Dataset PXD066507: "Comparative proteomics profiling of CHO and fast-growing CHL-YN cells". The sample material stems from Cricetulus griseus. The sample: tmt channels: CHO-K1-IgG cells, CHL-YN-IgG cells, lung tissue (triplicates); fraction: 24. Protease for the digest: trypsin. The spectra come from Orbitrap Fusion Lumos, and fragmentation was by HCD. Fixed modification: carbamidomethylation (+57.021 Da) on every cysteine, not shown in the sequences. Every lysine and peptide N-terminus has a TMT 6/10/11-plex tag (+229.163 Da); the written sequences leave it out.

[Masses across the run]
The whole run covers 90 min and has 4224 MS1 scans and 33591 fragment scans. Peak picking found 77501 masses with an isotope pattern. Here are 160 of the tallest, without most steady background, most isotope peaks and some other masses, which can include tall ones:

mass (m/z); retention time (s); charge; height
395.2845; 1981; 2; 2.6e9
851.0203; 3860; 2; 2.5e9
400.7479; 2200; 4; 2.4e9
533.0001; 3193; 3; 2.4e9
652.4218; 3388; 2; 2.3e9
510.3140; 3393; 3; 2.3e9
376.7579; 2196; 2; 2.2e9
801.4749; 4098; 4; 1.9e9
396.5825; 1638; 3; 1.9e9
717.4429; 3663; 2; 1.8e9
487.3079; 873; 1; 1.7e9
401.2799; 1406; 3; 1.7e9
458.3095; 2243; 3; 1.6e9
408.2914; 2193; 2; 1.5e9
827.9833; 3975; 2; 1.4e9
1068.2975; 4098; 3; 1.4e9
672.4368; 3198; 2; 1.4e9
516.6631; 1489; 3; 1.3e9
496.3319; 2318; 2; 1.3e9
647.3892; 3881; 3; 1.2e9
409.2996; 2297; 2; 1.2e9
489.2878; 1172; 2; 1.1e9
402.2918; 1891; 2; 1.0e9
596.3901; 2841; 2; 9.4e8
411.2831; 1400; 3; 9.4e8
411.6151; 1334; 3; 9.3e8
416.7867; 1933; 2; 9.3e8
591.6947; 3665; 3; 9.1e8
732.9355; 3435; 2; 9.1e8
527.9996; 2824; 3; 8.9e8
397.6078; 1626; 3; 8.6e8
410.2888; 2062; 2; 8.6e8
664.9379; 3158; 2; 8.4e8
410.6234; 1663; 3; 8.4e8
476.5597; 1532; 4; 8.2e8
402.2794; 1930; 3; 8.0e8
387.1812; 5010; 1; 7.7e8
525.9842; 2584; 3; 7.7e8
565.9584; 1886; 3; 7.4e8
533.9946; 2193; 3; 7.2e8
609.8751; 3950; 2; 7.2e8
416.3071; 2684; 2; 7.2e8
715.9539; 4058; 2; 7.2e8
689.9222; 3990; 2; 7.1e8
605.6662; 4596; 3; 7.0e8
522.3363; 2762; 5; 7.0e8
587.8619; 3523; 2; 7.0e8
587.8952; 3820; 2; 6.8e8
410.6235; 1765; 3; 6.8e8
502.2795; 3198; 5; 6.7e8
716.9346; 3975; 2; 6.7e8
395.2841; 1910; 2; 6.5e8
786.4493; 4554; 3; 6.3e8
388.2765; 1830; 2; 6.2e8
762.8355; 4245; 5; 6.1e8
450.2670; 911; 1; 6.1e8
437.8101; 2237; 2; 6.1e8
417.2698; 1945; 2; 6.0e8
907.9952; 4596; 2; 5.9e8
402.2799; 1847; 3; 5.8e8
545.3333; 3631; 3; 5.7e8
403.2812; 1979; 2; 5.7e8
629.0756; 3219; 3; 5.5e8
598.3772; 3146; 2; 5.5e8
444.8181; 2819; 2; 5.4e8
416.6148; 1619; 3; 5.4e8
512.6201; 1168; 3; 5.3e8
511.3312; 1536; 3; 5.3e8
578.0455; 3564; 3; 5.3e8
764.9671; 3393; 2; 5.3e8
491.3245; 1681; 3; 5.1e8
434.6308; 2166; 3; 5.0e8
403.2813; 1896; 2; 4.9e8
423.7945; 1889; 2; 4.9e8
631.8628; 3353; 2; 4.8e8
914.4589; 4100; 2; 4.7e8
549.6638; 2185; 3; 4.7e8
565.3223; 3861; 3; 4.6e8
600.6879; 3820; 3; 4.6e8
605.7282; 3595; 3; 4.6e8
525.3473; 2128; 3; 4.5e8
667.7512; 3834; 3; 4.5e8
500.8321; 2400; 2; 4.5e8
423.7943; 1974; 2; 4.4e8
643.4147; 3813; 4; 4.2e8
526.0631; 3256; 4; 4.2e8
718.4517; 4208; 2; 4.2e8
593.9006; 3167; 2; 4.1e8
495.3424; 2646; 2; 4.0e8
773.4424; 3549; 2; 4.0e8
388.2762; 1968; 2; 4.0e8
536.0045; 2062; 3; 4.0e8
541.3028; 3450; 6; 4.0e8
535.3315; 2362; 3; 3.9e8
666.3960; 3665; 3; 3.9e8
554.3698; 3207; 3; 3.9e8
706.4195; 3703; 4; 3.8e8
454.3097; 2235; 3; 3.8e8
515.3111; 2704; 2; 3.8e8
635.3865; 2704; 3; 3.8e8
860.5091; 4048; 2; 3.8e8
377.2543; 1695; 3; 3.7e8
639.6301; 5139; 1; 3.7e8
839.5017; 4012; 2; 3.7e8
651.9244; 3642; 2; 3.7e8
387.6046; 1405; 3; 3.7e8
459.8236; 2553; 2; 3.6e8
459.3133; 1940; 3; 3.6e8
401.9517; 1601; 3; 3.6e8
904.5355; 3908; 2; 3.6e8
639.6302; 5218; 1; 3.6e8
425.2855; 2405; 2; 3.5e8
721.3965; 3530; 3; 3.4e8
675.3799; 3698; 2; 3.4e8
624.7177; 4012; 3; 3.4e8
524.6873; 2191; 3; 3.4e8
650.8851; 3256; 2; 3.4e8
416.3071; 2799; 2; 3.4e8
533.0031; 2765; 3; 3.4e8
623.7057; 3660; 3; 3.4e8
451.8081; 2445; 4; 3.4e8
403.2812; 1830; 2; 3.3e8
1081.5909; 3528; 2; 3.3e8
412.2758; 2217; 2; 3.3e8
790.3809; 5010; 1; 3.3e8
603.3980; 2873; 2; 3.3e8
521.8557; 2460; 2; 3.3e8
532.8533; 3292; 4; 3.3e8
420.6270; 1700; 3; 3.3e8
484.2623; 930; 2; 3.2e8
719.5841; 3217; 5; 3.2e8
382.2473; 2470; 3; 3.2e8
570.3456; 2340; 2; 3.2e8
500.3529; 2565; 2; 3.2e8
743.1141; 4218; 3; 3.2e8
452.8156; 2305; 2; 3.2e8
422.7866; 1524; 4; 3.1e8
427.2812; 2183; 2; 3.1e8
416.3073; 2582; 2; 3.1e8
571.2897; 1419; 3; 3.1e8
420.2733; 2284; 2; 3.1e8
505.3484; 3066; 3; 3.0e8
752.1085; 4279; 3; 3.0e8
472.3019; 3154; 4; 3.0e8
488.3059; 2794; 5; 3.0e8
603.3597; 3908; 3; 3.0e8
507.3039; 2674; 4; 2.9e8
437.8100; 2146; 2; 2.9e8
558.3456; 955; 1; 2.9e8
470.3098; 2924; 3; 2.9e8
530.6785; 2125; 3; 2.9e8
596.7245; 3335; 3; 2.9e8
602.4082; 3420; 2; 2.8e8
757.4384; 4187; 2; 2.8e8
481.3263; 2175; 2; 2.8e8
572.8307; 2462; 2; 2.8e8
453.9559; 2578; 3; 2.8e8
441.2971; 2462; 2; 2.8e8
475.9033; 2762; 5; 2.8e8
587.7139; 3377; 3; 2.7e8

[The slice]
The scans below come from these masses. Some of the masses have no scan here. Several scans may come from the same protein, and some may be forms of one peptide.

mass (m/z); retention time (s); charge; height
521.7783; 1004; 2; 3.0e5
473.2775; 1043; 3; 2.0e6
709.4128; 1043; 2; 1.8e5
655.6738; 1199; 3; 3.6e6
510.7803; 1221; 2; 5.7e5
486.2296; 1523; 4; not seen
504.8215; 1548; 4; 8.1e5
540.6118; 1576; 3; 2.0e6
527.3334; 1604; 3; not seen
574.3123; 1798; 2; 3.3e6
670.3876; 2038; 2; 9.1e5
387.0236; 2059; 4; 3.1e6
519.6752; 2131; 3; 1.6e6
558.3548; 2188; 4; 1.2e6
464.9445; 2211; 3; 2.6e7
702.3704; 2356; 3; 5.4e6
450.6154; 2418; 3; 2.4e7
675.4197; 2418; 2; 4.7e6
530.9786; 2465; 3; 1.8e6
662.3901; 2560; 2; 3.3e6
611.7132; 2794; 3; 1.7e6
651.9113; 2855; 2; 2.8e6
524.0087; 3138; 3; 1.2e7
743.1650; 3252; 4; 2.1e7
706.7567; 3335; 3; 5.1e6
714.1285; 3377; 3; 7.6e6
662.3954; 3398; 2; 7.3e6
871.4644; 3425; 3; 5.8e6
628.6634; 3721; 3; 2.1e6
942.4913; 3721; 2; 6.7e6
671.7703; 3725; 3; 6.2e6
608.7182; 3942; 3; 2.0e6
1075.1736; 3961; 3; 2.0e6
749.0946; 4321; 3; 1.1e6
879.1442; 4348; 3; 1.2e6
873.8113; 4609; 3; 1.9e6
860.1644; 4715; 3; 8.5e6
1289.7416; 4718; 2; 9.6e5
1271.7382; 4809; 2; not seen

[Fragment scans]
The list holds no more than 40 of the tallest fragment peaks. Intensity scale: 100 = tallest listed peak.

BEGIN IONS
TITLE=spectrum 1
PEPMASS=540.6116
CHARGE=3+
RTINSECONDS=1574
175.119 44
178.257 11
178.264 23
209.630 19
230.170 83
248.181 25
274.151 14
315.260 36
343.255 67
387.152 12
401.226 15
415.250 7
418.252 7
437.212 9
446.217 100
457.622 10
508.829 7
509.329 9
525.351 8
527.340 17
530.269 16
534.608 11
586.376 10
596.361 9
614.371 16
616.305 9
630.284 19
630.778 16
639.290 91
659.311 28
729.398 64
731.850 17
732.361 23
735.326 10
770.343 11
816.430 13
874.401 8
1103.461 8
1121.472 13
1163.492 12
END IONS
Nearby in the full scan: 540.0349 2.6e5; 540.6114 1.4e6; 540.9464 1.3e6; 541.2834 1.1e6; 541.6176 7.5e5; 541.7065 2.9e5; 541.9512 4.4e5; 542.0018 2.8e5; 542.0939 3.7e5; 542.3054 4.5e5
Peak annotations: 175.12 y1, 418.25 y3, 209.63 y3++, 274.15 y4++, 446.22 y7++, 639.29 y11++, 343.26 b1, 527.34 b3, 614.37 b4, 729.40 b5, 816.43 b6, 401.23 y3-NH3, 530.27 y4-NH3, 659.31 y5-NH3, 874.40 y7-NH3, 437.21 y7-H2O++, 1163.49 y10-NH3, 630.28 y11-H2O++, 630.78 y11-NH3++, 509.33 b3-H2O, 596.36 b4-H2O, 315.26 a1, 586.38 a4, 534.61 precursor-H2O+++, 387.15 int QEE, 230.17 intact tag
Possible peptides: {"LPSSDSQEESRR": "firm, 99%"}
Source protein: Smoothelin isoform X4 (Smtn, A0A9J7J5Z4)

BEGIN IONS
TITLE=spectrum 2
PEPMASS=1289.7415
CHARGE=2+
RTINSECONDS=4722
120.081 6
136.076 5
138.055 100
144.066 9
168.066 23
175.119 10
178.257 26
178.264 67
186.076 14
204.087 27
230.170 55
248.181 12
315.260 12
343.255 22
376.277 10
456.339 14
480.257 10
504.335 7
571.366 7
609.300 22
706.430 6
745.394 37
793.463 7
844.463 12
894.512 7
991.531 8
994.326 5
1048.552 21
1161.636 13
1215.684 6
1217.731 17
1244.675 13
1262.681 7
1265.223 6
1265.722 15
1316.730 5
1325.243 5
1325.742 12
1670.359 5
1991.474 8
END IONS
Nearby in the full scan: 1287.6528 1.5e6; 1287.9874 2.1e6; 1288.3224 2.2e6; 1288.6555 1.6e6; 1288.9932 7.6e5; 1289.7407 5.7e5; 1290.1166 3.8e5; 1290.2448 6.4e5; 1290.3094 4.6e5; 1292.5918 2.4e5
Peak annotations: 376.28 y1, 504.34 y3, 706.43 y5, 793.46 y6, 894.51 y7, 1217.73 y10, 343.26 b1, 745.39 b5, 844.46 b6, 991.53 b7, 1048.55 b8, 1161.64 b9, 1262.68 b10, 1244.68 b10-H2O, 315.26 a1, 120.08 imm. F, 230.17 intact tag
Possible peptides: {"LTGEDVFGITVPLITSTTGAK": "firm, 99%"}
Source protein: Tyrosine--tRNA ligase (Yars2, A0A8C2MSX7)

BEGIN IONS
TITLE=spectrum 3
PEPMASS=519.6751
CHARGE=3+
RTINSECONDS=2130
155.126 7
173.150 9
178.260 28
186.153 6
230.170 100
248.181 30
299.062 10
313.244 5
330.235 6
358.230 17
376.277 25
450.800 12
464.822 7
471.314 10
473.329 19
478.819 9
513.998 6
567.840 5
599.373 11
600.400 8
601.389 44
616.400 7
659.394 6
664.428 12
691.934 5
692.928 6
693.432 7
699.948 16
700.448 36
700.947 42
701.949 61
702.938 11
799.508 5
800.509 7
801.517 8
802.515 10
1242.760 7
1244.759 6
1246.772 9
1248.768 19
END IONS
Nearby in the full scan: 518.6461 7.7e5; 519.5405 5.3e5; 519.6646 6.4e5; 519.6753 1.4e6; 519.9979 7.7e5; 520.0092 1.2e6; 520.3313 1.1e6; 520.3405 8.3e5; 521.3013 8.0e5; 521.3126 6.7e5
Peak annotations: 376.28 y1, 601.39 y3, 600.40 y6++, 358.23 b1, 471.31 b2, 599.37 b3, 478.82 b4++, 330.24 a1, 514.00 precursor-NH3+++, 230.17 intact tag
Possible peptides: {"QLQKPQK": "firm, 98%"}
Source protein: Ribosome quality control complex subunit NEMF (LOC100771080, A0A8C2MHG6)

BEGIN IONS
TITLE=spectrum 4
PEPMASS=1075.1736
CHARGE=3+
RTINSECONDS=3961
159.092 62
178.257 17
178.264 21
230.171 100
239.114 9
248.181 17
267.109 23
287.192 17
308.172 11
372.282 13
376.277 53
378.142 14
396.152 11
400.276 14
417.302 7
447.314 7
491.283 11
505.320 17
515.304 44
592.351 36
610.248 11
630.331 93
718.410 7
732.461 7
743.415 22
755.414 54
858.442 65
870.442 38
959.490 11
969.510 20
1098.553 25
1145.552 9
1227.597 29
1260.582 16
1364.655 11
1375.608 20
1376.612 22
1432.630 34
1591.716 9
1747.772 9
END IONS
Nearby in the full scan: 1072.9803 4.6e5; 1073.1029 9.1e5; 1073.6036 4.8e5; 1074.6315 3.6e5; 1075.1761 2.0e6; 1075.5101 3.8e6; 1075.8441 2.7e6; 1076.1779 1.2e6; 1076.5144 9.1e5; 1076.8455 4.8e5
Peak annotations: 376.28 y1, 505.32 y2, 592.35 y3, 755.41 y4, 870.44 y5, 969.51 y6, 1098.55 y7, 1227.60 y8, 1364.66 y9, 287.19 b1, 400.28 b2, 515.30 b3, 630.33 b4, 743.42 b5, 858.44 b6, 959.49 b7, 1145.55 b9, 1260.58 b10, 1375.61 b11, 1432.63 b12, 372.28 a2, 239.11 int HE-CO, 267.11 int HE, 308.17 int GLH, 378.14 int HEE-H2O, 396.15 int HEE, 159.09 imm. W, 230.17 intact tag, 1376.61 b11 isotope
Possible peptides: {"GLDDLDTDADDGWAGLHEEVDYSEK": "firm, 99%"}
Source protein: Protein PRRC2B isoform X2 (Prrc2b, A0A9J7K6T5)

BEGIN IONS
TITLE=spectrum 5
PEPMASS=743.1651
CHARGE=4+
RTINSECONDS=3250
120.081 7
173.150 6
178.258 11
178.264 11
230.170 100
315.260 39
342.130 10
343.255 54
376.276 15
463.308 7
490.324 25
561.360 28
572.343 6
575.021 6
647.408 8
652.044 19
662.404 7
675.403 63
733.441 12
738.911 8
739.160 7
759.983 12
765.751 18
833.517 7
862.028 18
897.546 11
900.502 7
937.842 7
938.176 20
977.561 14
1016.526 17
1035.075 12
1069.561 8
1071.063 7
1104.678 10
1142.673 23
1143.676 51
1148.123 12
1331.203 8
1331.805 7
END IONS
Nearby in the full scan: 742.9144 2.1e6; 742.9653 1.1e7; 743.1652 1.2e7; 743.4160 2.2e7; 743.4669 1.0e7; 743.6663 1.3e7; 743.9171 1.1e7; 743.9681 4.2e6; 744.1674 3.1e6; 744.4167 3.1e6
Peak annotations: 376.28 y1, 1104.68 y6, 759.98 y8++, 833.52 y9++, 862.03 y10++, 575.02 y10+++, 897.55 y11++, 977.56 y12++, 652.04 y12+++, 1035.08 y13++, 1148.12 y15++, 765.75 y15+++, 343.26 b1, 490.32 b2, 561.36 b3, 675.40 b4, 1016.53 b7, 315.26 a1, 647.41 a4, 738.91 precursor-NH3++++, 342.13 int PED, 120.08 imm. F, 230.17 intact tag, 739.16 precursor-NH3++++ isotope
Possible peptides: {"IFANPEDCAGFGKGENAKK": "firm, 99%"}
Source protein: Microsomal glutathione S-transferase 1 (H671_8g19410, A0A061HWY0)

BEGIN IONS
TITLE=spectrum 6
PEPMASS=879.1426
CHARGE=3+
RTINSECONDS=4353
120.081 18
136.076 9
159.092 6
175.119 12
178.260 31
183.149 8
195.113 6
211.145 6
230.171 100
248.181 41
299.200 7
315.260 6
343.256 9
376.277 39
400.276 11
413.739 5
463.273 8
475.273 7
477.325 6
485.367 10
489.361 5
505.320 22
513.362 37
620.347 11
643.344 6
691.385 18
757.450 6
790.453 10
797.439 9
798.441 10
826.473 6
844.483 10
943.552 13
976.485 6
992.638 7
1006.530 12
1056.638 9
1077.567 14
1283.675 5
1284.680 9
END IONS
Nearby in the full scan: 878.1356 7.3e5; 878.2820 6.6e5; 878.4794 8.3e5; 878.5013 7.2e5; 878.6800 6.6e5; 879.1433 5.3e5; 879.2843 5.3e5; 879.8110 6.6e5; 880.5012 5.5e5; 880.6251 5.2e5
Peak annotations: 376.28 y1, 505.32 y2, 620.35 y3, 691.39 y4, 790.45 y5, 1006.53 y7, 1077.57 y8, 343.26 b1, 400.28 b2, 513.36 b3, 757.45 b5, 844.48 b6, 943.55 b7, 1056.64 b8, 826.47 b6-H2O, 992.64 b8-CH4SO, 315.26 a1, 485.37 a3, 183.15 int IP-CO, 211.15 int IP, 230.17 intact tag
Possible peptides: {"LGIPM(ox)SVLM(ox)GANIASEVADEK": "firm, 99%"}
Source protein: Glycerol-3-phosphate dehydrogenase [NAD(+)] (I79_015584, G3HX67)

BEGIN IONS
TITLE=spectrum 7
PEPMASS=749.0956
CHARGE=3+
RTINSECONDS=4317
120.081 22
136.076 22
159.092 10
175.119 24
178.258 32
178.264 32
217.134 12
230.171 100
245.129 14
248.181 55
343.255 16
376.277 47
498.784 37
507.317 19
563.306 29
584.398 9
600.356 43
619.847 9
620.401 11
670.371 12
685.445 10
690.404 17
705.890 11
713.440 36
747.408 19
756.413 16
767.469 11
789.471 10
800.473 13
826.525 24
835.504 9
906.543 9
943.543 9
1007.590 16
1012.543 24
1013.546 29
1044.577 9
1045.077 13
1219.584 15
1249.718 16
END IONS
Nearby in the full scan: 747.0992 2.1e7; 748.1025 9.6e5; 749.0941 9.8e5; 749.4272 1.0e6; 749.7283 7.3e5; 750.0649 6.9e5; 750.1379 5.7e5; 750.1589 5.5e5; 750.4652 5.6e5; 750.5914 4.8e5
Peak annotations: 175.12 y1, 835.50 y7, 906.54 y8, 1007.59 y9, 1249.72 y11, 498.78 b4++, 563.31 b5++, 619.85 b6++, 670.37 b7++, 705.89 b8++, 756.41 b9++, 747.41 b9-H2O++, 136.08 imm. Y, 230.17 intact tag
Possible peptides: {"MKYDEITATYLLLGR": "firm, 99%"}
Source protein: MAP/microtubule affinity-regulating kinase 3 (Mark3, A0A9J7JRJ8)

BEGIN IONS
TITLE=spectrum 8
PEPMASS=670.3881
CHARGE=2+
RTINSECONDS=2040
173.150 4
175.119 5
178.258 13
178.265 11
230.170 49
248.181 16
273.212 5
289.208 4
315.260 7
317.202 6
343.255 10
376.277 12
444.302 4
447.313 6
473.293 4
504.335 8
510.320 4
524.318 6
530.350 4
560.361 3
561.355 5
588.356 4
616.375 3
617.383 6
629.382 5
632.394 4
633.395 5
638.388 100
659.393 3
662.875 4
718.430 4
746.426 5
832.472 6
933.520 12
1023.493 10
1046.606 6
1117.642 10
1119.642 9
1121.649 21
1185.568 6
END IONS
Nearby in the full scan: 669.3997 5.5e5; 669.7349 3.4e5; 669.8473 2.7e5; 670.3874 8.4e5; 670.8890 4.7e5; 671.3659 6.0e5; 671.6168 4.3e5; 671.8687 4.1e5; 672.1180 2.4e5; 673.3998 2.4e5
Peak annotations: 376.28 y1, 447.31 y2, 343.26 b1, 444.30 b2, 588.36 b4, 659.39 b5, 746.43 b6, 530.35 y3-CH4SO, 617.38 y4-CH4SO, 832.47 y7-CH4SO, 933.52 y8-CH4SO, 315.26 a1, 560.36 a4, 718.43 a6, 638.39 precursor-CH4SO++, 230.17 intact tag
Possible peptides: {"LTGSASM(ox)AK": "good, 90%"}
Source protein: DNA ligase (Lig1, A0A8C2LMD6)

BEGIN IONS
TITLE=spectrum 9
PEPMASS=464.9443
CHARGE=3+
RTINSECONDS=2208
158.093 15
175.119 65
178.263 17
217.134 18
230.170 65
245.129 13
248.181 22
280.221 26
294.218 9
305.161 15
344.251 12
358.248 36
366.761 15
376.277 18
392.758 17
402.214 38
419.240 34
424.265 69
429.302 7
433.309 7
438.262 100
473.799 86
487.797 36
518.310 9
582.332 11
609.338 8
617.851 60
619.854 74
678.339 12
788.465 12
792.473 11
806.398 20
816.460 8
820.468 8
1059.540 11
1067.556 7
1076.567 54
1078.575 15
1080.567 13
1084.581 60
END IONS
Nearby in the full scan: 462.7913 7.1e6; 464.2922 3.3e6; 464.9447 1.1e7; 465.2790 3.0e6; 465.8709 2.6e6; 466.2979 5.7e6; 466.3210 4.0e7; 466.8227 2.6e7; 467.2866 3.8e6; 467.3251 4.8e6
Peak annotations: 175.12 y1, 419.24 y3, 518.31 y4, 678.34 y5, 806.40 y6, 294.22 b1++, 358.25 b2++, 438.26 b3++, 487.80 b4++, 158.09 y1-NH3, 305.16 y2-NH3, 402.21 y3-NH3, 230.17 intact tag
Possible peptides: {"KQCVPFR": "firm, 99%"}
Source protein: Large ribosomal subunit protein uL22 (LOC100769775, G3HMS8)

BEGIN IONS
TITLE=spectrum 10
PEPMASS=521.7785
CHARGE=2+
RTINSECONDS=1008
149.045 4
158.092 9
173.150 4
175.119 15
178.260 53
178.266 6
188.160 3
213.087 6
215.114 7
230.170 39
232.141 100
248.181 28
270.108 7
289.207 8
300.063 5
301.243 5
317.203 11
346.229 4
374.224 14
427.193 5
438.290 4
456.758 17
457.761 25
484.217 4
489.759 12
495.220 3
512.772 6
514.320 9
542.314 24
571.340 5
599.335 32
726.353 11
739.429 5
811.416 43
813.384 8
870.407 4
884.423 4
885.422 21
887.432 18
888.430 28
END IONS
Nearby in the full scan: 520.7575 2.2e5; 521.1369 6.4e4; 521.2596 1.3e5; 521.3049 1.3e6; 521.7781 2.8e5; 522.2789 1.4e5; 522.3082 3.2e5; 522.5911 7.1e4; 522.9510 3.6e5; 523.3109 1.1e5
Peak annotations: 175.12 y1, 232.14 y2, 726.35 y8, 317.20 b1, 374.22 b2, 542.31 b4, 599.34 b5, 811.42 b7, 158.09 y1-NH3, 215.11 y2-NH3, 427.19 y4-NH3, 484.22 y5-NH3, 289.21 a1, 346.23 a2, 514.32 a4, 571.34 a5, 512.77 precursor-H2O++, 213.09 int PD, 270.11 int GPD, 495.22 int PAGPDG, 230.17 intact tag
Possible peptides: {"SGPAGPDGR": "firm, 99%"}
Source protein: non-specific serine/threonine protein kinase (Mast2, A0A9J7JHJ2)

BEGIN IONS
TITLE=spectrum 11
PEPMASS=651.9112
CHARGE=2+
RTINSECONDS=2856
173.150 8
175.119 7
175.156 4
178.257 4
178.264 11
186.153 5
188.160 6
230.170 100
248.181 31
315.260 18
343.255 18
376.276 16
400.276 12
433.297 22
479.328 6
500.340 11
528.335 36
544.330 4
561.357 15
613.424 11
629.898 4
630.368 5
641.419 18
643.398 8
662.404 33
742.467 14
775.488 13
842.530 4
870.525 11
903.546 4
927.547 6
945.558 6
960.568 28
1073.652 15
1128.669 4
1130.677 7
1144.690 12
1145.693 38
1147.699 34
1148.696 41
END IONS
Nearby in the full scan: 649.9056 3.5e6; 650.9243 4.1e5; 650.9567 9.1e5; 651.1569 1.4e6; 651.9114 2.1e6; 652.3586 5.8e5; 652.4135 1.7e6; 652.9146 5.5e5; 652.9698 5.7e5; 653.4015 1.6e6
Peak annotations: 376.28 y1, 433.30 y2, 561.36 y3, 662.40 y4, 775.49 y5, 903.55 y6, 960.57 y7, 343.26 b1, 400.28 b2, 528.34 b3, 641.42 b4, 742.47 b5, 870.53 b6, 927.55 b7, 544.33 y3-NH3, 315.26 a1, 500.34 a3, 613.42 a4, 842.53 a6, 643.40 precursor-NH3++, 230.17 intact tag
Possible peptides: {"LGQITQGK": "firm, 99%"}
Source protein: Protein PRRC2B isoform X2 (Prrc2b, A0A9J7K6T5)

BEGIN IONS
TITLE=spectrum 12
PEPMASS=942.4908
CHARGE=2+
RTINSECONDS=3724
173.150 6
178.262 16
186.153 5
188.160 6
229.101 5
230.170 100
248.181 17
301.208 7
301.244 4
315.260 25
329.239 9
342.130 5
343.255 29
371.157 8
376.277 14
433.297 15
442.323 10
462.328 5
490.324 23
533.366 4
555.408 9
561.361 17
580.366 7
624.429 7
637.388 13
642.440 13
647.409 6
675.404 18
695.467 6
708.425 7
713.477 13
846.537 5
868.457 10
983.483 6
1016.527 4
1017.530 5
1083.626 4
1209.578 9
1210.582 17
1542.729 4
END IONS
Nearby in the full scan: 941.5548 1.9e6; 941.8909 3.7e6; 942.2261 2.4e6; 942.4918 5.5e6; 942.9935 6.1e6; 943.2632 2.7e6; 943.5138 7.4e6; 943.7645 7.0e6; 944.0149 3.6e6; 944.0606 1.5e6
Against scan 5, this peptide measures about 1085.66 Da lighter. Shared peaks include that scan's b1, b2, b3, b4, b7 and y1.
Peak annotations: 376.28 y1, 433.30 y2, 580.37 y3, 637.39 y4, 708.43 y5, 868.46 y6, 983.48 y7, 1209.58 y9, 343.26 b1, 490.32 b2, 561.36 b3, 675.40 b4, 1016.53 b7, 315.26 a1, 462.33 a2, 533.37 a3, 647.41 a4, 342.13 int PED, 230.17 intact tag, 1017.53 b7 isotope
Possible peptides: {"IFANPEDCAGFGK": "firm, 99%"}
Source protein: Microsomal glutathione S-transferase 1 (H671_8g19410, A0A061HWY0)

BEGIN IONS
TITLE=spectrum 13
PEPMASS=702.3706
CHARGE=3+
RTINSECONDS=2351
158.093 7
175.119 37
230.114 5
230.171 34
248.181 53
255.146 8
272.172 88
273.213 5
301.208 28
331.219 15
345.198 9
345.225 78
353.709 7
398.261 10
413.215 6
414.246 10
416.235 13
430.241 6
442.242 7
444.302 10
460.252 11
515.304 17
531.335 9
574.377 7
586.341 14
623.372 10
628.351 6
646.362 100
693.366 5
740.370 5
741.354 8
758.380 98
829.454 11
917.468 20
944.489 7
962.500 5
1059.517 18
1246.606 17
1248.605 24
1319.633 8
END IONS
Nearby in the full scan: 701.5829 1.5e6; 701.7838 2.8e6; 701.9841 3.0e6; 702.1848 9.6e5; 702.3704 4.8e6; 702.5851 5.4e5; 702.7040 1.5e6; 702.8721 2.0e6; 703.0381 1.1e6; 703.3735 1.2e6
Peak annotations: 175.12 y1, 272.17 y2, 345.20 b1, 416.24 b2, 515.30 b3, 586.34 b4, 917.47 b13++, 158.09 y1-NH3, 255.15 y2-NH3, 230.17 intact tag
Possible peptides: {"DAVAPGEYKAEEDPR": "good, 90%"}
Source protein: Membrane-associated phosphatidylinositol transfer protein 1 (Pitpnm1, G3I3Z0)

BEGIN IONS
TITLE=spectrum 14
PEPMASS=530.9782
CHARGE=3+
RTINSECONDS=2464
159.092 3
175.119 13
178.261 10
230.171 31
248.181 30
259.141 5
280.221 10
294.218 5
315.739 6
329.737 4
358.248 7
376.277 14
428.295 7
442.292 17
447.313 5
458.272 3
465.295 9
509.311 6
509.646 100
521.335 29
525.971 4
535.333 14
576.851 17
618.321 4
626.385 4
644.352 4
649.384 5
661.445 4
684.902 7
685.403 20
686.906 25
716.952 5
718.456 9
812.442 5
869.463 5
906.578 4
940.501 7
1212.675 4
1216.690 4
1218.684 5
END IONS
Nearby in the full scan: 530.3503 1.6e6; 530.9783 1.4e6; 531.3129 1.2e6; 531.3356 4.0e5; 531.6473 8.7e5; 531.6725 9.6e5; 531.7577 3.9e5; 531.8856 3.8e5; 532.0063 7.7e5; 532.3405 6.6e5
Peak annotations: 175.12 y1, 294.22 b1++, 329.74 b2++, 358.25 b3++, 442.29 b5++, 535.33 b6++, 1216.69 b7, 259.14 y2-NH3, 458.27 y4-CH4SO, 644.35 y5-CH4SO, 812.44 y7-CH4SO, 869.46 y8-CH4SO, 940.50 y9-CH4SO, 649.38 b8-H2O++, 509.65 precursor-CH4SO+++, 159.09 imm. W, 230.17 intact tag
Possible peptides: {"KAGPAWM(ox)VTR": "firm, 99%"}
Source protein: Microtubule-associated protein 6 isoform X3 (Map6, A0A9J7FQ74)

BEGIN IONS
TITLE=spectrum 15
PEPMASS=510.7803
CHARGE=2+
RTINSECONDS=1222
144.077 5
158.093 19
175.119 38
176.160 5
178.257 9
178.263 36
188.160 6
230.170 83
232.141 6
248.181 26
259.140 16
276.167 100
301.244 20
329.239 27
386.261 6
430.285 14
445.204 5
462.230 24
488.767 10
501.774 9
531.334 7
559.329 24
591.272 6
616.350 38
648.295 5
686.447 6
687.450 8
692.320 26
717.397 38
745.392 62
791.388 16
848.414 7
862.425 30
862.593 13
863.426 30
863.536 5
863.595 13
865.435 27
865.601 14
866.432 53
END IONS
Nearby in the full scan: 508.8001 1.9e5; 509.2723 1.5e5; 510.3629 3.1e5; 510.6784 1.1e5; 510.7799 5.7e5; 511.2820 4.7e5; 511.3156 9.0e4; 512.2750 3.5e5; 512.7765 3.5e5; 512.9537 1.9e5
Peak annotations: 175.12 y1, 276.17 y2, 462.23 y4, 591.27 y5, 692.32 y6, 329.24 b1, 430.29 b2, 559.33 b3, 616.35 b4, 745.39 b5, 158.09 y1-NH3, 259.14 y2-NH3, 445.20 y4-NH3, 301.24 a1, 531.33 a3, 717.40 a5, 501.77 precursor-H2O++, 230.17 intact tag
Possible peptides: {"VTEGETR": "firm, 99%"}
Source protein: Target of EGR1 protein 1 (Toe1, A0A8C2MY50)

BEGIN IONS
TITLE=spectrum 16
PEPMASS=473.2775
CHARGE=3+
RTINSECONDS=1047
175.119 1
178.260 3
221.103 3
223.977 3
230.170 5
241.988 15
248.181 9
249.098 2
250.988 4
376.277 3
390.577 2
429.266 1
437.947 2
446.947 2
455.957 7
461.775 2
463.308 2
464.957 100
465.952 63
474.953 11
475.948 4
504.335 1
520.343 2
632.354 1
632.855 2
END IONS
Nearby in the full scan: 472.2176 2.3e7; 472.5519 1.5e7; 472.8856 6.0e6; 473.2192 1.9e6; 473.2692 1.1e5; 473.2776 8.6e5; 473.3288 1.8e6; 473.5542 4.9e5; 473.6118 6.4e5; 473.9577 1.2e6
Peak annotations: 376.28 y1, 504.34 y2, 230.17 intact tag
Possible peptides: {"RQAAEEQK": "good, 90%"}
Source protein: Glycerol-3-phosphate dehydrogenase [NAD(+)] (I79_015584, G3HX67)

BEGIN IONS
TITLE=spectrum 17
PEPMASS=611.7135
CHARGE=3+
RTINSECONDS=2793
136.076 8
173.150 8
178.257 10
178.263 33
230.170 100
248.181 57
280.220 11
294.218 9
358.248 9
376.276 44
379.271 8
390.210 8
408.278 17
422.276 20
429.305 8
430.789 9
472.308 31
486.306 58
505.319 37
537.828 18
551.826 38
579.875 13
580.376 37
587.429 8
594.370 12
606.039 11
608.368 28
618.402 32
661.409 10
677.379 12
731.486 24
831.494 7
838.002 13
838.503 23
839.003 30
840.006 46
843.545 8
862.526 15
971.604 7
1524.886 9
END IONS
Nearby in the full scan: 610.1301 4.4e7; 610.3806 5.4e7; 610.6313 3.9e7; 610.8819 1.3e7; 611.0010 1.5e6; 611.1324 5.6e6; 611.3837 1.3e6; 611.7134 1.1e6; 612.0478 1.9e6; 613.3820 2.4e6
Peak annotations: 376.28 y1, 505.32 y2, 618.40 y3, 731.49 y4, 862.53 y5, 587.43 b1, 294.22 b1++, 358.25 b2++, 843.55 b3, 422.28 b3++, 971.60 b4, 486.31 b4++, 551.83 b5++, 608.37 b6++, 606.04 precursor-NH3+++, 230.17 intact tag
Possible peptides: {"KQQQMLLEK": "firm, 99%"}
Source protein: Kanadaptin (Slc4a1ap, G3GW95)

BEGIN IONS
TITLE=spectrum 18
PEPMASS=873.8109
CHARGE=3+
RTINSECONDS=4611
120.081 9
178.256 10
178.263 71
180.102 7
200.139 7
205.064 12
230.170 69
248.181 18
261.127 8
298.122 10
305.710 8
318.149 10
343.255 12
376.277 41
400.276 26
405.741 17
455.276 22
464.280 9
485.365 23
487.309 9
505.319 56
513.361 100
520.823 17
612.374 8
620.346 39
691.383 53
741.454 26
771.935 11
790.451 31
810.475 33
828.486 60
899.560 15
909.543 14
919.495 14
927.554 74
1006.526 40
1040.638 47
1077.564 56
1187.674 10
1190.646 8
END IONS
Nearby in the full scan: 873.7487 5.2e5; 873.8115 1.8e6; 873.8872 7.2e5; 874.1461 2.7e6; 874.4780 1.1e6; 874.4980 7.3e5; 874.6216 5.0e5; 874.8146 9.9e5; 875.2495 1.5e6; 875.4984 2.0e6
Relative to scan 6, this peptide measures about 16.00 Da lighter. The peaks in common include scan 6's b3, y1, y2, y3, y4, y5, y7 and y8. Shifted by that mass: that scan's b5 to 741.45, b6 to 828.49, b7 to 927.55, b8 to 1040.64.
Peak annotations: 376.28 y1, 505.32 y2, 620.35 y3, 691.38 y4, 790.45 y5, 919.50 y6, 1006.53 y7, 1077.56 y8, 1190.65 y9, 343.26 b1, 400.28 b2, 513.36 b3, 741.45 b5, 828.49 b6, 927.55 b7, 1040.64 b8, 1187.67 b9, 487.31 y2-H2O, 810.48 b6-H2O, 909.54 b7-H2O, 485.37 a3, 899.56 a7, 205.06 int M(ox)G, 261.13 int LM(ox), 318.15 int MSV, 230.17 intact tag
Possible peptides: {"LGIPMSVLM(ox)GANIASEVADEK": "firm, 99%"}
Source protein: Glycerol-3-phosphate dehydrogenase [NAD(+)] (I79_015584, G3HX67)

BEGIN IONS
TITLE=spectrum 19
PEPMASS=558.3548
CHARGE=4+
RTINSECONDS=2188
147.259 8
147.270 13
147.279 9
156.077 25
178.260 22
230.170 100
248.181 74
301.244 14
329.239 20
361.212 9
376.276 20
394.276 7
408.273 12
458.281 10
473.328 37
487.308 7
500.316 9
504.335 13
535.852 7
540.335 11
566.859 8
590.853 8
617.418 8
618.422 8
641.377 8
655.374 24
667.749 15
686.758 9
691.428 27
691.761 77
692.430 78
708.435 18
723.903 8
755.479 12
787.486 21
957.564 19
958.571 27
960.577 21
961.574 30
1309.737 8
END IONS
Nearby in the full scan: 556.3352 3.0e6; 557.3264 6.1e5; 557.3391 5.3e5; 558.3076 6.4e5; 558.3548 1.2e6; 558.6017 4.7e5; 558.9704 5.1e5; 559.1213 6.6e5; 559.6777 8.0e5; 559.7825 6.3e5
Peak annotations: 376.28 y1, 473.33 y2, 566.86 y6++, 708.44 y9++, 329.24 b1, 458.28 b2, 408.27 b3++, 500.32 b5++, 301.24 a1, 230.17 intact tag
Possible peptides: {"VEKPSVQSSKPK": "firm, 99%"}
Source protein: Microtubule-associated protein 6 isoform X3 (Map6, A0A9J7FQ74)

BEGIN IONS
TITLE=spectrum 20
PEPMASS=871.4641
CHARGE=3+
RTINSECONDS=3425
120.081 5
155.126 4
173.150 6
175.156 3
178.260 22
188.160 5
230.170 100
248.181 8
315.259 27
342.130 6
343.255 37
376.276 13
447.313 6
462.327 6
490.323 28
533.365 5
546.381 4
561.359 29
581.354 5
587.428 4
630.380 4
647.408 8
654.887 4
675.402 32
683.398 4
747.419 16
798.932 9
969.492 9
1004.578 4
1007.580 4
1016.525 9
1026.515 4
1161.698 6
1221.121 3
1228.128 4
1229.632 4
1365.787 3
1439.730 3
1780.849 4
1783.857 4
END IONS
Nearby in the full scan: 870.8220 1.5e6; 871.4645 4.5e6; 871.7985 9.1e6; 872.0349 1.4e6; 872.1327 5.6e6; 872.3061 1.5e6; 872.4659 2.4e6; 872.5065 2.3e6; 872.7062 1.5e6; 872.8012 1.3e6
Compared with scan 5, the neutral mass is about 357.26 Da lighter. The peaks in common include scan 5's b1, b2, b3, b4, b7 and y1. Moved by the same mass, divided by the ion's charge: scan 5's y6 to 747.42 (y5 here), y8++ to 581.35 (y7++ here), y9++ to 654.89 (y8++ here), y10++ to 683.40 (y9++ here), y12++ to 798.93 (y11++ here).
Peak annotations: 376.28 y1, 447.31 y2, 747.42 y5, 1161.70 y7, 581.35 y7++, 654.89 y8++, 1365.79 y9, 683.40 y9++, 798.93 y11++, 969.49 y14++, 343.26 b1, 490.32 b2, 561.36 b3, 675.40 b4, 1016.53 b7, 1026.52 b15++, 315.26 a1, 462.33 a2, 533.37 a3, 647.41 a4, 342.13 int PED, 120.08 imm. F, 230.17 intact tag
Possible peptides: {"IFANPEDCAGFGKGENAK": "firm, 99%"}
Source protein: Microsomal glutathione S-transferase 1 (H671_8g19410, A0A061HWY0)

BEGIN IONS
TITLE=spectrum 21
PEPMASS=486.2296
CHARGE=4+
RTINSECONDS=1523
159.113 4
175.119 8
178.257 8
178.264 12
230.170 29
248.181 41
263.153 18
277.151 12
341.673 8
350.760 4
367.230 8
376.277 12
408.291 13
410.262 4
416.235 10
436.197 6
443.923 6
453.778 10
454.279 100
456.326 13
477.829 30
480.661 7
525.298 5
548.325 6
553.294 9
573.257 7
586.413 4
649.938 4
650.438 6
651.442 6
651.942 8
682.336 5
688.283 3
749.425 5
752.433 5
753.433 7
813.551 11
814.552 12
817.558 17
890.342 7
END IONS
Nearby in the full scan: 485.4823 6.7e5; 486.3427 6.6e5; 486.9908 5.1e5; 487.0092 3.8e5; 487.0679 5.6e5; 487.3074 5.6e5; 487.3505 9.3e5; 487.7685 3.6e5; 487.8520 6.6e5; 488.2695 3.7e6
Peak annotations: 175.12 y1, 436.20 y3, 573.26 y4, 688.28 y5, 890.34 y7, 416.24 b2, 553.29 b3, 277.15 b3++, 682.34 b4, 341.67 b4++, 525.30 a3, 230.17 intact tag
Possible peptides: {"EGHEIASVSDDHTCR": "firm, 99%"}
Source protein: Nucleoporin Nup37 (Nup37, G3H675)

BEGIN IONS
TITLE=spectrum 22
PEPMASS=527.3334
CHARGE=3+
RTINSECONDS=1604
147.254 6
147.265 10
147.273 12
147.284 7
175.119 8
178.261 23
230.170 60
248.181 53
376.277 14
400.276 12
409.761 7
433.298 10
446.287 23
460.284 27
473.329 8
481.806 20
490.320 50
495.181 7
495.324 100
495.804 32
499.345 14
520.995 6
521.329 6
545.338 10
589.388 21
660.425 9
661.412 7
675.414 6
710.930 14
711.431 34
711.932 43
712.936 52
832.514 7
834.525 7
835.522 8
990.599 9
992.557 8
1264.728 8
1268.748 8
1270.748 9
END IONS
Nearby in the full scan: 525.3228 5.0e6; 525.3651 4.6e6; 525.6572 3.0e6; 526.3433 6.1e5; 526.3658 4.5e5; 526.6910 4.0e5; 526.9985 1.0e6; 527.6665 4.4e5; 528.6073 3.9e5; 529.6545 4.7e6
Peak annotations: 376.28 y1, 433.30 y2, 490.32 y3, 589.39 y4, 660.43 y5, 992.56 y9, 409.76 b4++, 460.28 b5++, 990.60 b6, 495.80 b6++, 545.34 b7++, 521.00 precursor-H2O+++, 230.17 intact tag, 521.33 precursor-H2O+++ isotope
Possible peptides: {"KSSGTAVGGK with an M+1 precursor": "firm, 99%"}
Source protein: MAP/microtubule affinity-regulating kinase 3 (Mark3, A0A9J7JRJ8)

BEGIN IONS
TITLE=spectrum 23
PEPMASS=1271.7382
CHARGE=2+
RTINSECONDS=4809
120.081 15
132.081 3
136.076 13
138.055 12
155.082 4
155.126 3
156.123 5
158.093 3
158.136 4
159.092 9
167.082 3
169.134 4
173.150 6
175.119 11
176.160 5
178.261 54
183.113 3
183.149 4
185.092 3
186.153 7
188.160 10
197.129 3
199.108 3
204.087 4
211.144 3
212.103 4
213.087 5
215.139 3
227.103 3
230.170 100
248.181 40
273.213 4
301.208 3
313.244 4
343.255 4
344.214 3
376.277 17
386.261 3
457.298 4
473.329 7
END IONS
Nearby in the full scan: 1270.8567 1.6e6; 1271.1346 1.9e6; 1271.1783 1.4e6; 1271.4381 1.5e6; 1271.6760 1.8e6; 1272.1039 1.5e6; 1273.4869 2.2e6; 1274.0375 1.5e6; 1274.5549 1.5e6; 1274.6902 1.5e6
Peak annotations: no ion series assigned
Possible peptides: no peptide assigned

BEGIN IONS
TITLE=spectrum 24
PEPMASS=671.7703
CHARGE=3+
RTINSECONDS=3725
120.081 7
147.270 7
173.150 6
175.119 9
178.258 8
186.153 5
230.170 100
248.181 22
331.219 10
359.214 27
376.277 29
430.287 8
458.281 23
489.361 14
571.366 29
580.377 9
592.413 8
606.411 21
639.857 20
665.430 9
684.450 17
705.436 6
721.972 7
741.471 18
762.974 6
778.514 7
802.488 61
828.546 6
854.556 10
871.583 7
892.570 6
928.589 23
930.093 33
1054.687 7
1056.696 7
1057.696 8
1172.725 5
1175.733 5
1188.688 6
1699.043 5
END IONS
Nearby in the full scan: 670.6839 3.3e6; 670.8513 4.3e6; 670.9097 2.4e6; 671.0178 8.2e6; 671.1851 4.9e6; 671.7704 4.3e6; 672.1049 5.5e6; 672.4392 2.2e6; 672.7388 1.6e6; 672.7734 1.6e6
Peak annotations: 376.28 y1, 489.36 y2, 705.44 y4, 802.49 y5, 580.38 y6++, 665.43 y8++, 721.97 y9++, 778.51 y10++, 359.21 b1, 458.28 b2, 571.37 b3, 684.45 b4, 741.47 b5, 854.56 b6, 606.41 b7++, 762.97 b10++, 331.22 a1, 430.29 a2, 230.17 intact tag
Possible peptides: {"EVLLGLKPSEIK": "firm, 99%"}
Source protein: Rho guanine nucleotide exchange factor 12 (H671_4g13247, A0A061I7K2)

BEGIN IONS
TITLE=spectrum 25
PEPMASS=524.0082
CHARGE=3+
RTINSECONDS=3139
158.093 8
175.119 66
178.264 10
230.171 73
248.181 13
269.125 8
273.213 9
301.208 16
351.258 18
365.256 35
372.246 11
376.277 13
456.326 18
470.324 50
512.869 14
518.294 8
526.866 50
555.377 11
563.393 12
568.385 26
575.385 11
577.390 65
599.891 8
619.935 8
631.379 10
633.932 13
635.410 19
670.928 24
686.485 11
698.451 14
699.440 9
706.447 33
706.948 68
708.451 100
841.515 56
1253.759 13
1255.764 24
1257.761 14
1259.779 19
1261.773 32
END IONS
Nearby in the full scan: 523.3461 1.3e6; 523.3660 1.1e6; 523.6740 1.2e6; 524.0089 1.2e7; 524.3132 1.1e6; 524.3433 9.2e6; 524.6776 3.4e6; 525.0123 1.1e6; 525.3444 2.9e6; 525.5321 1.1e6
Peak annotations: 175.12 y1, 518.29 y4, 631.38 y5, 841.52 y7, 599.89 y8++, 635.41 y9++, 301.21 b1, 372.25 b2, 365.26 b3++, 470.32 b5++, 526.87 b6++, 577.39 b7++, 633.93 b8++, 698.45 b9++, 158.09 y1-NH3, 568.39 b7-H2O++, 273.21 a1, 230.17 intact tag
Possible peptides: {"AAKPLLTLER": "firm, 99%"}
Source protein: Ribosome quality control complex subunit NEMF (LOC100771080, A0A8C2MHG6)

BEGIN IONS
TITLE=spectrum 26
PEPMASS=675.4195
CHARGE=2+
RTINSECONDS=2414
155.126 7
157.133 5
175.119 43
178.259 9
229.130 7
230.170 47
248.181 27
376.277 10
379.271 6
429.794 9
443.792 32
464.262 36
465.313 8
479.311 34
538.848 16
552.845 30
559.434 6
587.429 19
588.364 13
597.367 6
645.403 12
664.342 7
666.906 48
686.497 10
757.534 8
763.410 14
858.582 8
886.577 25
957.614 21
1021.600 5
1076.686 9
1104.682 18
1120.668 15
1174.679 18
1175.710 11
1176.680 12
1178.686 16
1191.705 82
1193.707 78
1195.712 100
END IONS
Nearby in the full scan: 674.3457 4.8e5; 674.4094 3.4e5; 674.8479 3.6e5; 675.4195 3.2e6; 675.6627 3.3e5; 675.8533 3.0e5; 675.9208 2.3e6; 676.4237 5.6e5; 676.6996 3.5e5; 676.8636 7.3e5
Peak annotations: 175.12 y1, 464.26 y4, 664.34 y6, 763.41 y7, 587.43 b1, 686.50 b2, 757.53 b3, 886.58 b4, 443.79 b4++, 957.61 b5, 479.31 b5++, 1104.68 b6, 552.85 b6++, 1175.71 b7, 588.36 b7++, 229.13 y2-NH3, 559.43 a1, 858.58 a4, 1076.69 a6, 666.91 precursor-NH3++, 230.17 intact tag
Possible peptides: {"KVAEAFAR": "firm, 99%"}
Source protein: Glycerol-3-phosphate dehydrogenase [NAD(+)] (I79_015584, G3HX67)

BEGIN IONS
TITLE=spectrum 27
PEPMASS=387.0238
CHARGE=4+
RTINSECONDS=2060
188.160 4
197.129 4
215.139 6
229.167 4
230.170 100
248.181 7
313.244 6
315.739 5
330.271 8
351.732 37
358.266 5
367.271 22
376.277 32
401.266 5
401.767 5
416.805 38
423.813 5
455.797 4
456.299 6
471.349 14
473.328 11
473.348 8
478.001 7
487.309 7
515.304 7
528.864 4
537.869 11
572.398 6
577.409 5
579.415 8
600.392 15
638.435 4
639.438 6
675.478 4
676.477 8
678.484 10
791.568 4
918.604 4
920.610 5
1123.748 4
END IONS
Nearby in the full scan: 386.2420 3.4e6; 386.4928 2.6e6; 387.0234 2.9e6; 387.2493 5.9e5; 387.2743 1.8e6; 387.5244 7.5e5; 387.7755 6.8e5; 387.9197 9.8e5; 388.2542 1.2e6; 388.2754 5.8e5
Peak annotations: 376.28 y1, 367.27 y2++, 423.81 y3++, 473.35 y4++, 487.31 b3, 600.39 b4, 358.27 y1-H2O, 572.40 a4, 230.17 intact tag
Possible peptides: {"SLGLVLKK": "good, 95%"}
Source protein: Protocadherin alpha-3-like isoform X2 (LOC100768950, A0A9J7FAY0)

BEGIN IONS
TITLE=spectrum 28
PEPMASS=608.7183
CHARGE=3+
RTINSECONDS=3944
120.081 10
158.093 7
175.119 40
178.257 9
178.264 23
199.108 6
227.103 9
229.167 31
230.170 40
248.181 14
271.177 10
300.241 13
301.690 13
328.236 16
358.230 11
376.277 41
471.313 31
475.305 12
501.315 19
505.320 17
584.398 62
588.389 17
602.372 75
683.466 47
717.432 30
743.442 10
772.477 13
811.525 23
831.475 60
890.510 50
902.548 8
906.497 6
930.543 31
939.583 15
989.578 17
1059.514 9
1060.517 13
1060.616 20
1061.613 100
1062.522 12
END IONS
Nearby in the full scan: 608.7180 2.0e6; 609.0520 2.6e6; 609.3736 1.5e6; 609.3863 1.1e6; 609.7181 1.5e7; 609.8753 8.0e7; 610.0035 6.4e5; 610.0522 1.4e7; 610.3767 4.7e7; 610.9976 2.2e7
Peak annotations: 376.28 y1, 505.32 y2, 602.37 y3, 301.69 y3++, 772.48 y5, 358.23 b1, 471.31 b2, 584.40 b3, 683.47 b4, 811.53 b5, 939.58 b6, 230.17 intact tag
Possible peptides: {"QLLVQQLGLPEK": "firm, 99%"}
Source protein: Rho guanine nucleotide exchange factor 12 (H671_4g13247, A0A061I7K2)

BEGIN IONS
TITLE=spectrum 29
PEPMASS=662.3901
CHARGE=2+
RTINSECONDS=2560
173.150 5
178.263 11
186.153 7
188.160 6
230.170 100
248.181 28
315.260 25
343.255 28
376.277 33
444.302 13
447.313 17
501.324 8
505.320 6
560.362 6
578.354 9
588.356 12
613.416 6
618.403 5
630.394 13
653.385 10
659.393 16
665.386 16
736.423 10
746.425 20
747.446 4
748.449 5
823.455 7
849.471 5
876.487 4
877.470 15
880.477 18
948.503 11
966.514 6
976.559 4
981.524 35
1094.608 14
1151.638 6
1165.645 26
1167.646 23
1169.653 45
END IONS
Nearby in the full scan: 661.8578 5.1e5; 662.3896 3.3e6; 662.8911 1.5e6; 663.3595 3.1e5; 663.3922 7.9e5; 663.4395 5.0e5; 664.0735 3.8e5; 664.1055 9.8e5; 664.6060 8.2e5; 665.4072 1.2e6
Against scan 8, the neutral mass is about 16.00 Da lighter. The peaks in common include scan 8's b1, b2, b4, b5, b6, y1 and y2.
Peak annotations: 376.28 y1, 447.31 y2, 578.35 y3, 665.39 y4, 736.42 y5, 823.46 y6, 880.48 y7, 981.52 y8, 343.26 b1, 444.30 b2, 501.32 b3, 588.36 b4, 659.39 b5, 746.43 b6, 877.47 b7, 948.50 b8, 315.26 a1, 560.36 a4, 849.47 a7, 653.39 precursor-H2O++, 230.17 intact tag
Possible peptides: {"LTGSASMAK": "firm, 99%"}
Source protein: DNA ligase (Lig1, A0A8C2LMD6)

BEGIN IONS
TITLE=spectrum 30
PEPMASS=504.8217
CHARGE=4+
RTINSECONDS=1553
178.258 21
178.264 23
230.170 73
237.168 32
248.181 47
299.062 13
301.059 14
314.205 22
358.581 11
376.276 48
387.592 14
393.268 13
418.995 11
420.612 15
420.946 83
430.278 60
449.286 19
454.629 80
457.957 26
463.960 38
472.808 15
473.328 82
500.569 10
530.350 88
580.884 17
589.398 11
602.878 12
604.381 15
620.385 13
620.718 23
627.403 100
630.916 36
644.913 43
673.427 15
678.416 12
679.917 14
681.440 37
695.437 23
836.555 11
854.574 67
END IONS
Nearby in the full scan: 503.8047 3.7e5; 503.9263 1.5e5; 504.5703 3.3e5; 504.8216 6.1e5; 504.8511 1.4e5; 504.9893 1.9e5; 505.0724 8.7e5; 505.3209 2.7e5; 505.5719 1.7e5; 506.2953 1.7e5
Peak annotations: 376.28 y1, 473.33 y2, 237.17 y2++, 530.35 y3, 627.40 y4, 314.21 y4++, 358.58 b3+++, 580.88 b4++, 387.59 b4+++, 644.91 b5++, 430.28 b5+++, 695.44 b6++, 463.96 b6+++, 500.57 precursor-NH3++++, 230.17 intact tag
Possible peptides: {"KKESQTPGPK": "firm, 99%"}
Source protein: Transcription termination factor 1 isoform X3 (Ttf1, A0A9J7JMF7)

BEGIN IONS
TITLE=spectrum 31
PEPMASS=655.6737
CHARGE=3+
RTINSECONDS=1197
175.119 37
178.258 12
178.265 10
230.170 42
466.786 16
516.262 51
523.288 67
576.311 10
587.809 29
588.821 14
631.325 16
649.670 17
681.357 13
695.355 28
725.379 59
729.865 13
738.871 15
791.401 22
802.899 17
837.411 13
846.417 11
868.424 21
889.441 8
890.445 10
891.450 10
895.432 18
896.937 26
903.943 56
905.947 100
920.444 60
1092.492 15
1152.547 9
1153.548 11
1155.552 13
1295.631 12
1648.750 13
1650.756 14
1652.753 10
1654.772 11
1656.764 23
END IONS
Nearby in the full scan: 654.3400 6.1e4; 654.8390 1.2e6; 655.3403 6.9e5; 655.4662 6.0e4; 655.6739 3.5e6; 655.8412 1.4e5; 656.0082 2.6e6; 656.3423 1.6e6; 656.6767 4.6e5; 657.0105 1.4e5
Peak annotations: 175.12 y1, 576.31 y5, 791.40 y7, 920.44 y8, 1092.49 y10, 725.38 y11++, 516.26 b3, 523.29 b6++, 587.81 b7++, 631.33 b8++, 695.36 b9++, 738.87 b10++, 802.90 b11++, 846.42 b12++, 729.87 b10-H2O++, 837.41 b12-H2O++, 649.67 precursor-H2O+++, 230.17 intact tag
Possible peptides: {"GNDKGDESQSQSVR": "firm, 99%"}
Source protein: Target of EGR1 protein 1 (Toe1, A0A8C2MY50)

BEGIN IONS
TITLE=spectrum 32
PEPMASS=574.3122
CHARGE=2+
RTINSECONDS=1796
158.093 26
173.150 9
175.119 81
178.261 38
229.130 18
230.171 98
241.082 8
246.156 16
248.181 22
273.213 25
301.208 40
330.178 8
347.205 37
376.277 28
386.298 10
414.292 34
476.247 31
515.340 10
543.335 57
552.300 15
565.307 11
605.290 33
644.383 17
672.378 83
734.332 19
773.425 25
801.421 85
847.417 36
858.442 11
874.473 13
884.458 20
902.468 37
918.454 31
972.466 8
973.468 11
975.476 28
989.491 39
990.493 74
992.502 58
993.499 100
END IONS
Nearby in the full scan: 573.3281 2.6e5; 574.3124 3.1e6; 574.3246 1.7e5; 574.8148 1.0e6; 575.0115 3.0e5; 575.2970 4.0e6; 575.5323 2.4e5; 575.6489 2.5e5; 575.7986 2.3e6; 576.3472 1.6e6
Peak annotations: 175.12 y1, 246.16 y2, 347.21 y3, 476.25 y4, 605.29 y5, 734.33 y6, 847.42 y7, 301.21 b1, 414.29 b2, 543.34 b3, 672.38 b4, 801.42 b5, 902.47 b6, 158.09 y1-NH3, 229.13 y2-NH3, 330.18 y3-NH3, 884.46 b6-H2O, 273.21 a1, 386.30 a2, 515.34 a3, 644.38 a4, 773.43 a5, 874.47 a6, 565.31 precursor-H2O++, 230.17 intact tag
Possible peptides: {"ALEEETAR": "firm, 99%"}
Source protein: Membrane-associated phosphatidylinositol transfer protein 1 (Pitpnm1, G3I3Z0)

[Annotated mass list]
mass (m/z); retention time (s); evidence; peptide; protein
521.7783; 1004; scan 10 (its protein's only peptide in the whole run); SGPAGPDGR; Mast2 (rests on one peptide)
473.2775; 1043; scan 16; RQAAEEQK; Glycerol-3-phosphate dehydrogenase [NAD(+)] (G3HX67)
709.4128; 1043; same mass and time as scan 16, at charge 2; RQAAEEQK; Glycerol-3-phosphate dehydrogenase [NAD(+)] (G3HX67)
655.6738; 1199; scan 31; GNDKGDESQSQSVR; Toe1
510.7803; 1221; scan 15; VTEGETR; Toe1
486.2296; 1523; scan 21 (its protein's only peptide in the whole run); EGHEIASVSDDHTCR; Nup37 (rests on one peptide)
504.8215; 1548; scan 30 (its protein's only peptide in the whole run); KKESQTPGPK; Ttf1 (rests on one peptide)
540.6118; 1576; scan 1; LPSSDSQEESRR; Smtn
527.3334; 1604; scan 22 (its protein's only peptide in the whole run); KSSGTAVGGK with an M+1 precursor; Mark3 (rests on one peptide)
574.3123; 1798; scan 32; ALEEETAR; Pitpnm1
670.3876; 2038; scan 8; LTGSASM(ox)AK; Lig1
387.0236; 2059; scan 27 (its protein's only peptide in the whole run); SLGLVLKK; Protocadherin alpha-3-like isoform X2 (A0A9J7FAY0) (rests on one peptide)
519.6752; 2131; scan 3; QLQKPQK; Ribosome quality control complex subunit NEMF (A0A8C2MHG6)
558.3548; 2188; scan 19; VEKPSVQSSKPK; Map6
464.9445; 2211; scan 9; KQCVPFR; Large ribosomal subunit protein uL22 (G3HMS8)
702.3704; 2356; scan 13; DAVAPGEYKAEEDPR; Pitpnm1
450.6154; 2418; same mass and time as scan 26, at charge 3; KVAEAFAR; Glycerol-3-phosphate dehydrogenase [NAD(+)] (G3HX67)
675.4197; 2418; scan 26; KVAEAFAR; Glycerol-3-phosphate dehydrogenase [NAD(+)] (G3HX67)
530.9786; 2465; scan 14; KAGPAWM(ox)VTR; Map6
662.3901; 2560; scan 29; LTGSASMAK; Lig1
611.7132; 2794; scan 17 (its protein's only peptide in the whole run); KQQQMLLEK; Slc4a1ap (rests on one peptide)
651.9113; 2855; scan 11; LGQITQGK; Prrc2b
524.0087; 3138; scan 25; AAKPLLTLER; Ribosome quality control complex subunit NEMF (A0A8C2MHG6)
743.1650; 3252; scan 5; IFANPEDCAGFGKGENAKK; Microsomal glutathione S-transferase 1 (A0A061HWY0)
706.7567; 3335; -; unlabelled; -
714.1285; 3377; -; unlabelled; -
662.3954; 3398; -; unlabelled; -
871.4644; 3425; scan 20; IFANPEDCAGFGKGENAK; Microsomal glutathione S-transferase 1 (A0A061HWY0)
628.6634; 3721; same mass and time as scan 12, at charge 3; IFANPEDCAGFGK; Microsomal glutathione S-transferase 1 (A0A061HWY0)
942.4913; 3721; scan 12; IFANPEDCAGFGK; Microsomal glutathione S-transferase 1 (A0A061HWY0)
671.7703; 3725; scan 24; EVLLGLKPSEIK; Rho guanine nucleotide exchange factor 12 (A0A061I7K2)
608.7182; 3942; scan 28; QLLVQQLGLPEK; Rho guanine nucleotide exchange factor 12 (A0A061I7K2)
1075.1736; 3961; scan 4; GLDDLDTDADDGWAGLHEEVDYSEK; Prrc2b
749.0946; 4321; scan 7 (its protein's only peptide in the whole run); MKYDEITATYLLLGR; Mark3 (rests on one peptide)
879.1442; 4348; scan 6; LGIPM(ox)SVLM(ox)GANIASEVADEK; Glycerol-3-phosphate dehydrogenase [NAD(+)] (G3HX67)
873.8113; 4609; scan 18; LGIPMSVLM(ox)GANIASEVADEK; Glycerol-3-phosphate dehydrogenase [NAD(+)] (G3HX67)
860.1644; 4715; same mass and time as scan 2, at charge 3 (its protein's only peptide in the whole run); LTGEDVFGITVPLITSTTGAK; Yars2 (rests on one peptide)
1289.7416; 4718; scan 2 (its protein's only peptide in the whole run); LTGEDVFGITVPLITSTTGAK; Yars2 (rests on one peptide)
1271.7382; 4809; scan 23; unlabelled; -

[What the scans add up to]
- Scans 3 and 25: 2 peptides of Ribosome quality control complex subunit NEMF (LOC100771080, A0A8C2MHG6). These scans cover residues 160-169 and 447-453 of its 1073 residues.
- Scans 4 and 11: 2 peptides of Protein PRRC2B isoform X2 (Prrc2b, A0A9J7K6T5). These scans cover residues 5-12 and 359-383 of its 2240 residues.
- Scans 5, 12 and 20: 3 peptides of Microsomal glutathione S-transferase 1 (H671_8g19410, A0A061HWY0). These scans cover residues 134-152 of its 246 residues.
- Scans 6, 16, 18 and 26: 3 peptides of Glycerol-3-phosphate dehydrogenase [NAD(+)] (I79_015584, G3HX67). These scans cover residues 140-160, 272-279 and 431-438 of its 443 residues.
- Scans 7 and 22: 2 peptides of MAP/microtubule affinity-regulating kinase 3 (Mark3, A0A9J7JRJ8). These scans cover residues 481-495 and 583-592 of its 896 residues.
- Scans 13 and 32: 2 peptides of Membrane-associated phosphatidylinositol transfer protein 1 (Pitpnm1, G3I3Z0). These scans cover residues 146-160 and 243-250 of its 1244 residues.
- Scans 14 and 19: 2 peptides of Microtubule-associated protein 6 isoform X3 (Map6, A0A9J7FQ74). These scans cover residues 238-247 and 549-560 of its 957 residues.
- Scans 15 and 31: 2 peptides of Target of EGR1 protein 1 (Toe1, A0A8C2MY50). These scans cover residues 161-174 and 385-391 of its 511 residues.
- Scans 24 and 28: 2 peptides of Rho guanine nucleotide exchange factor 12 (H671_4g13247, A0A061I7K2). These scans cover residues 776-787 and 1261-1272 of its 1625 residues.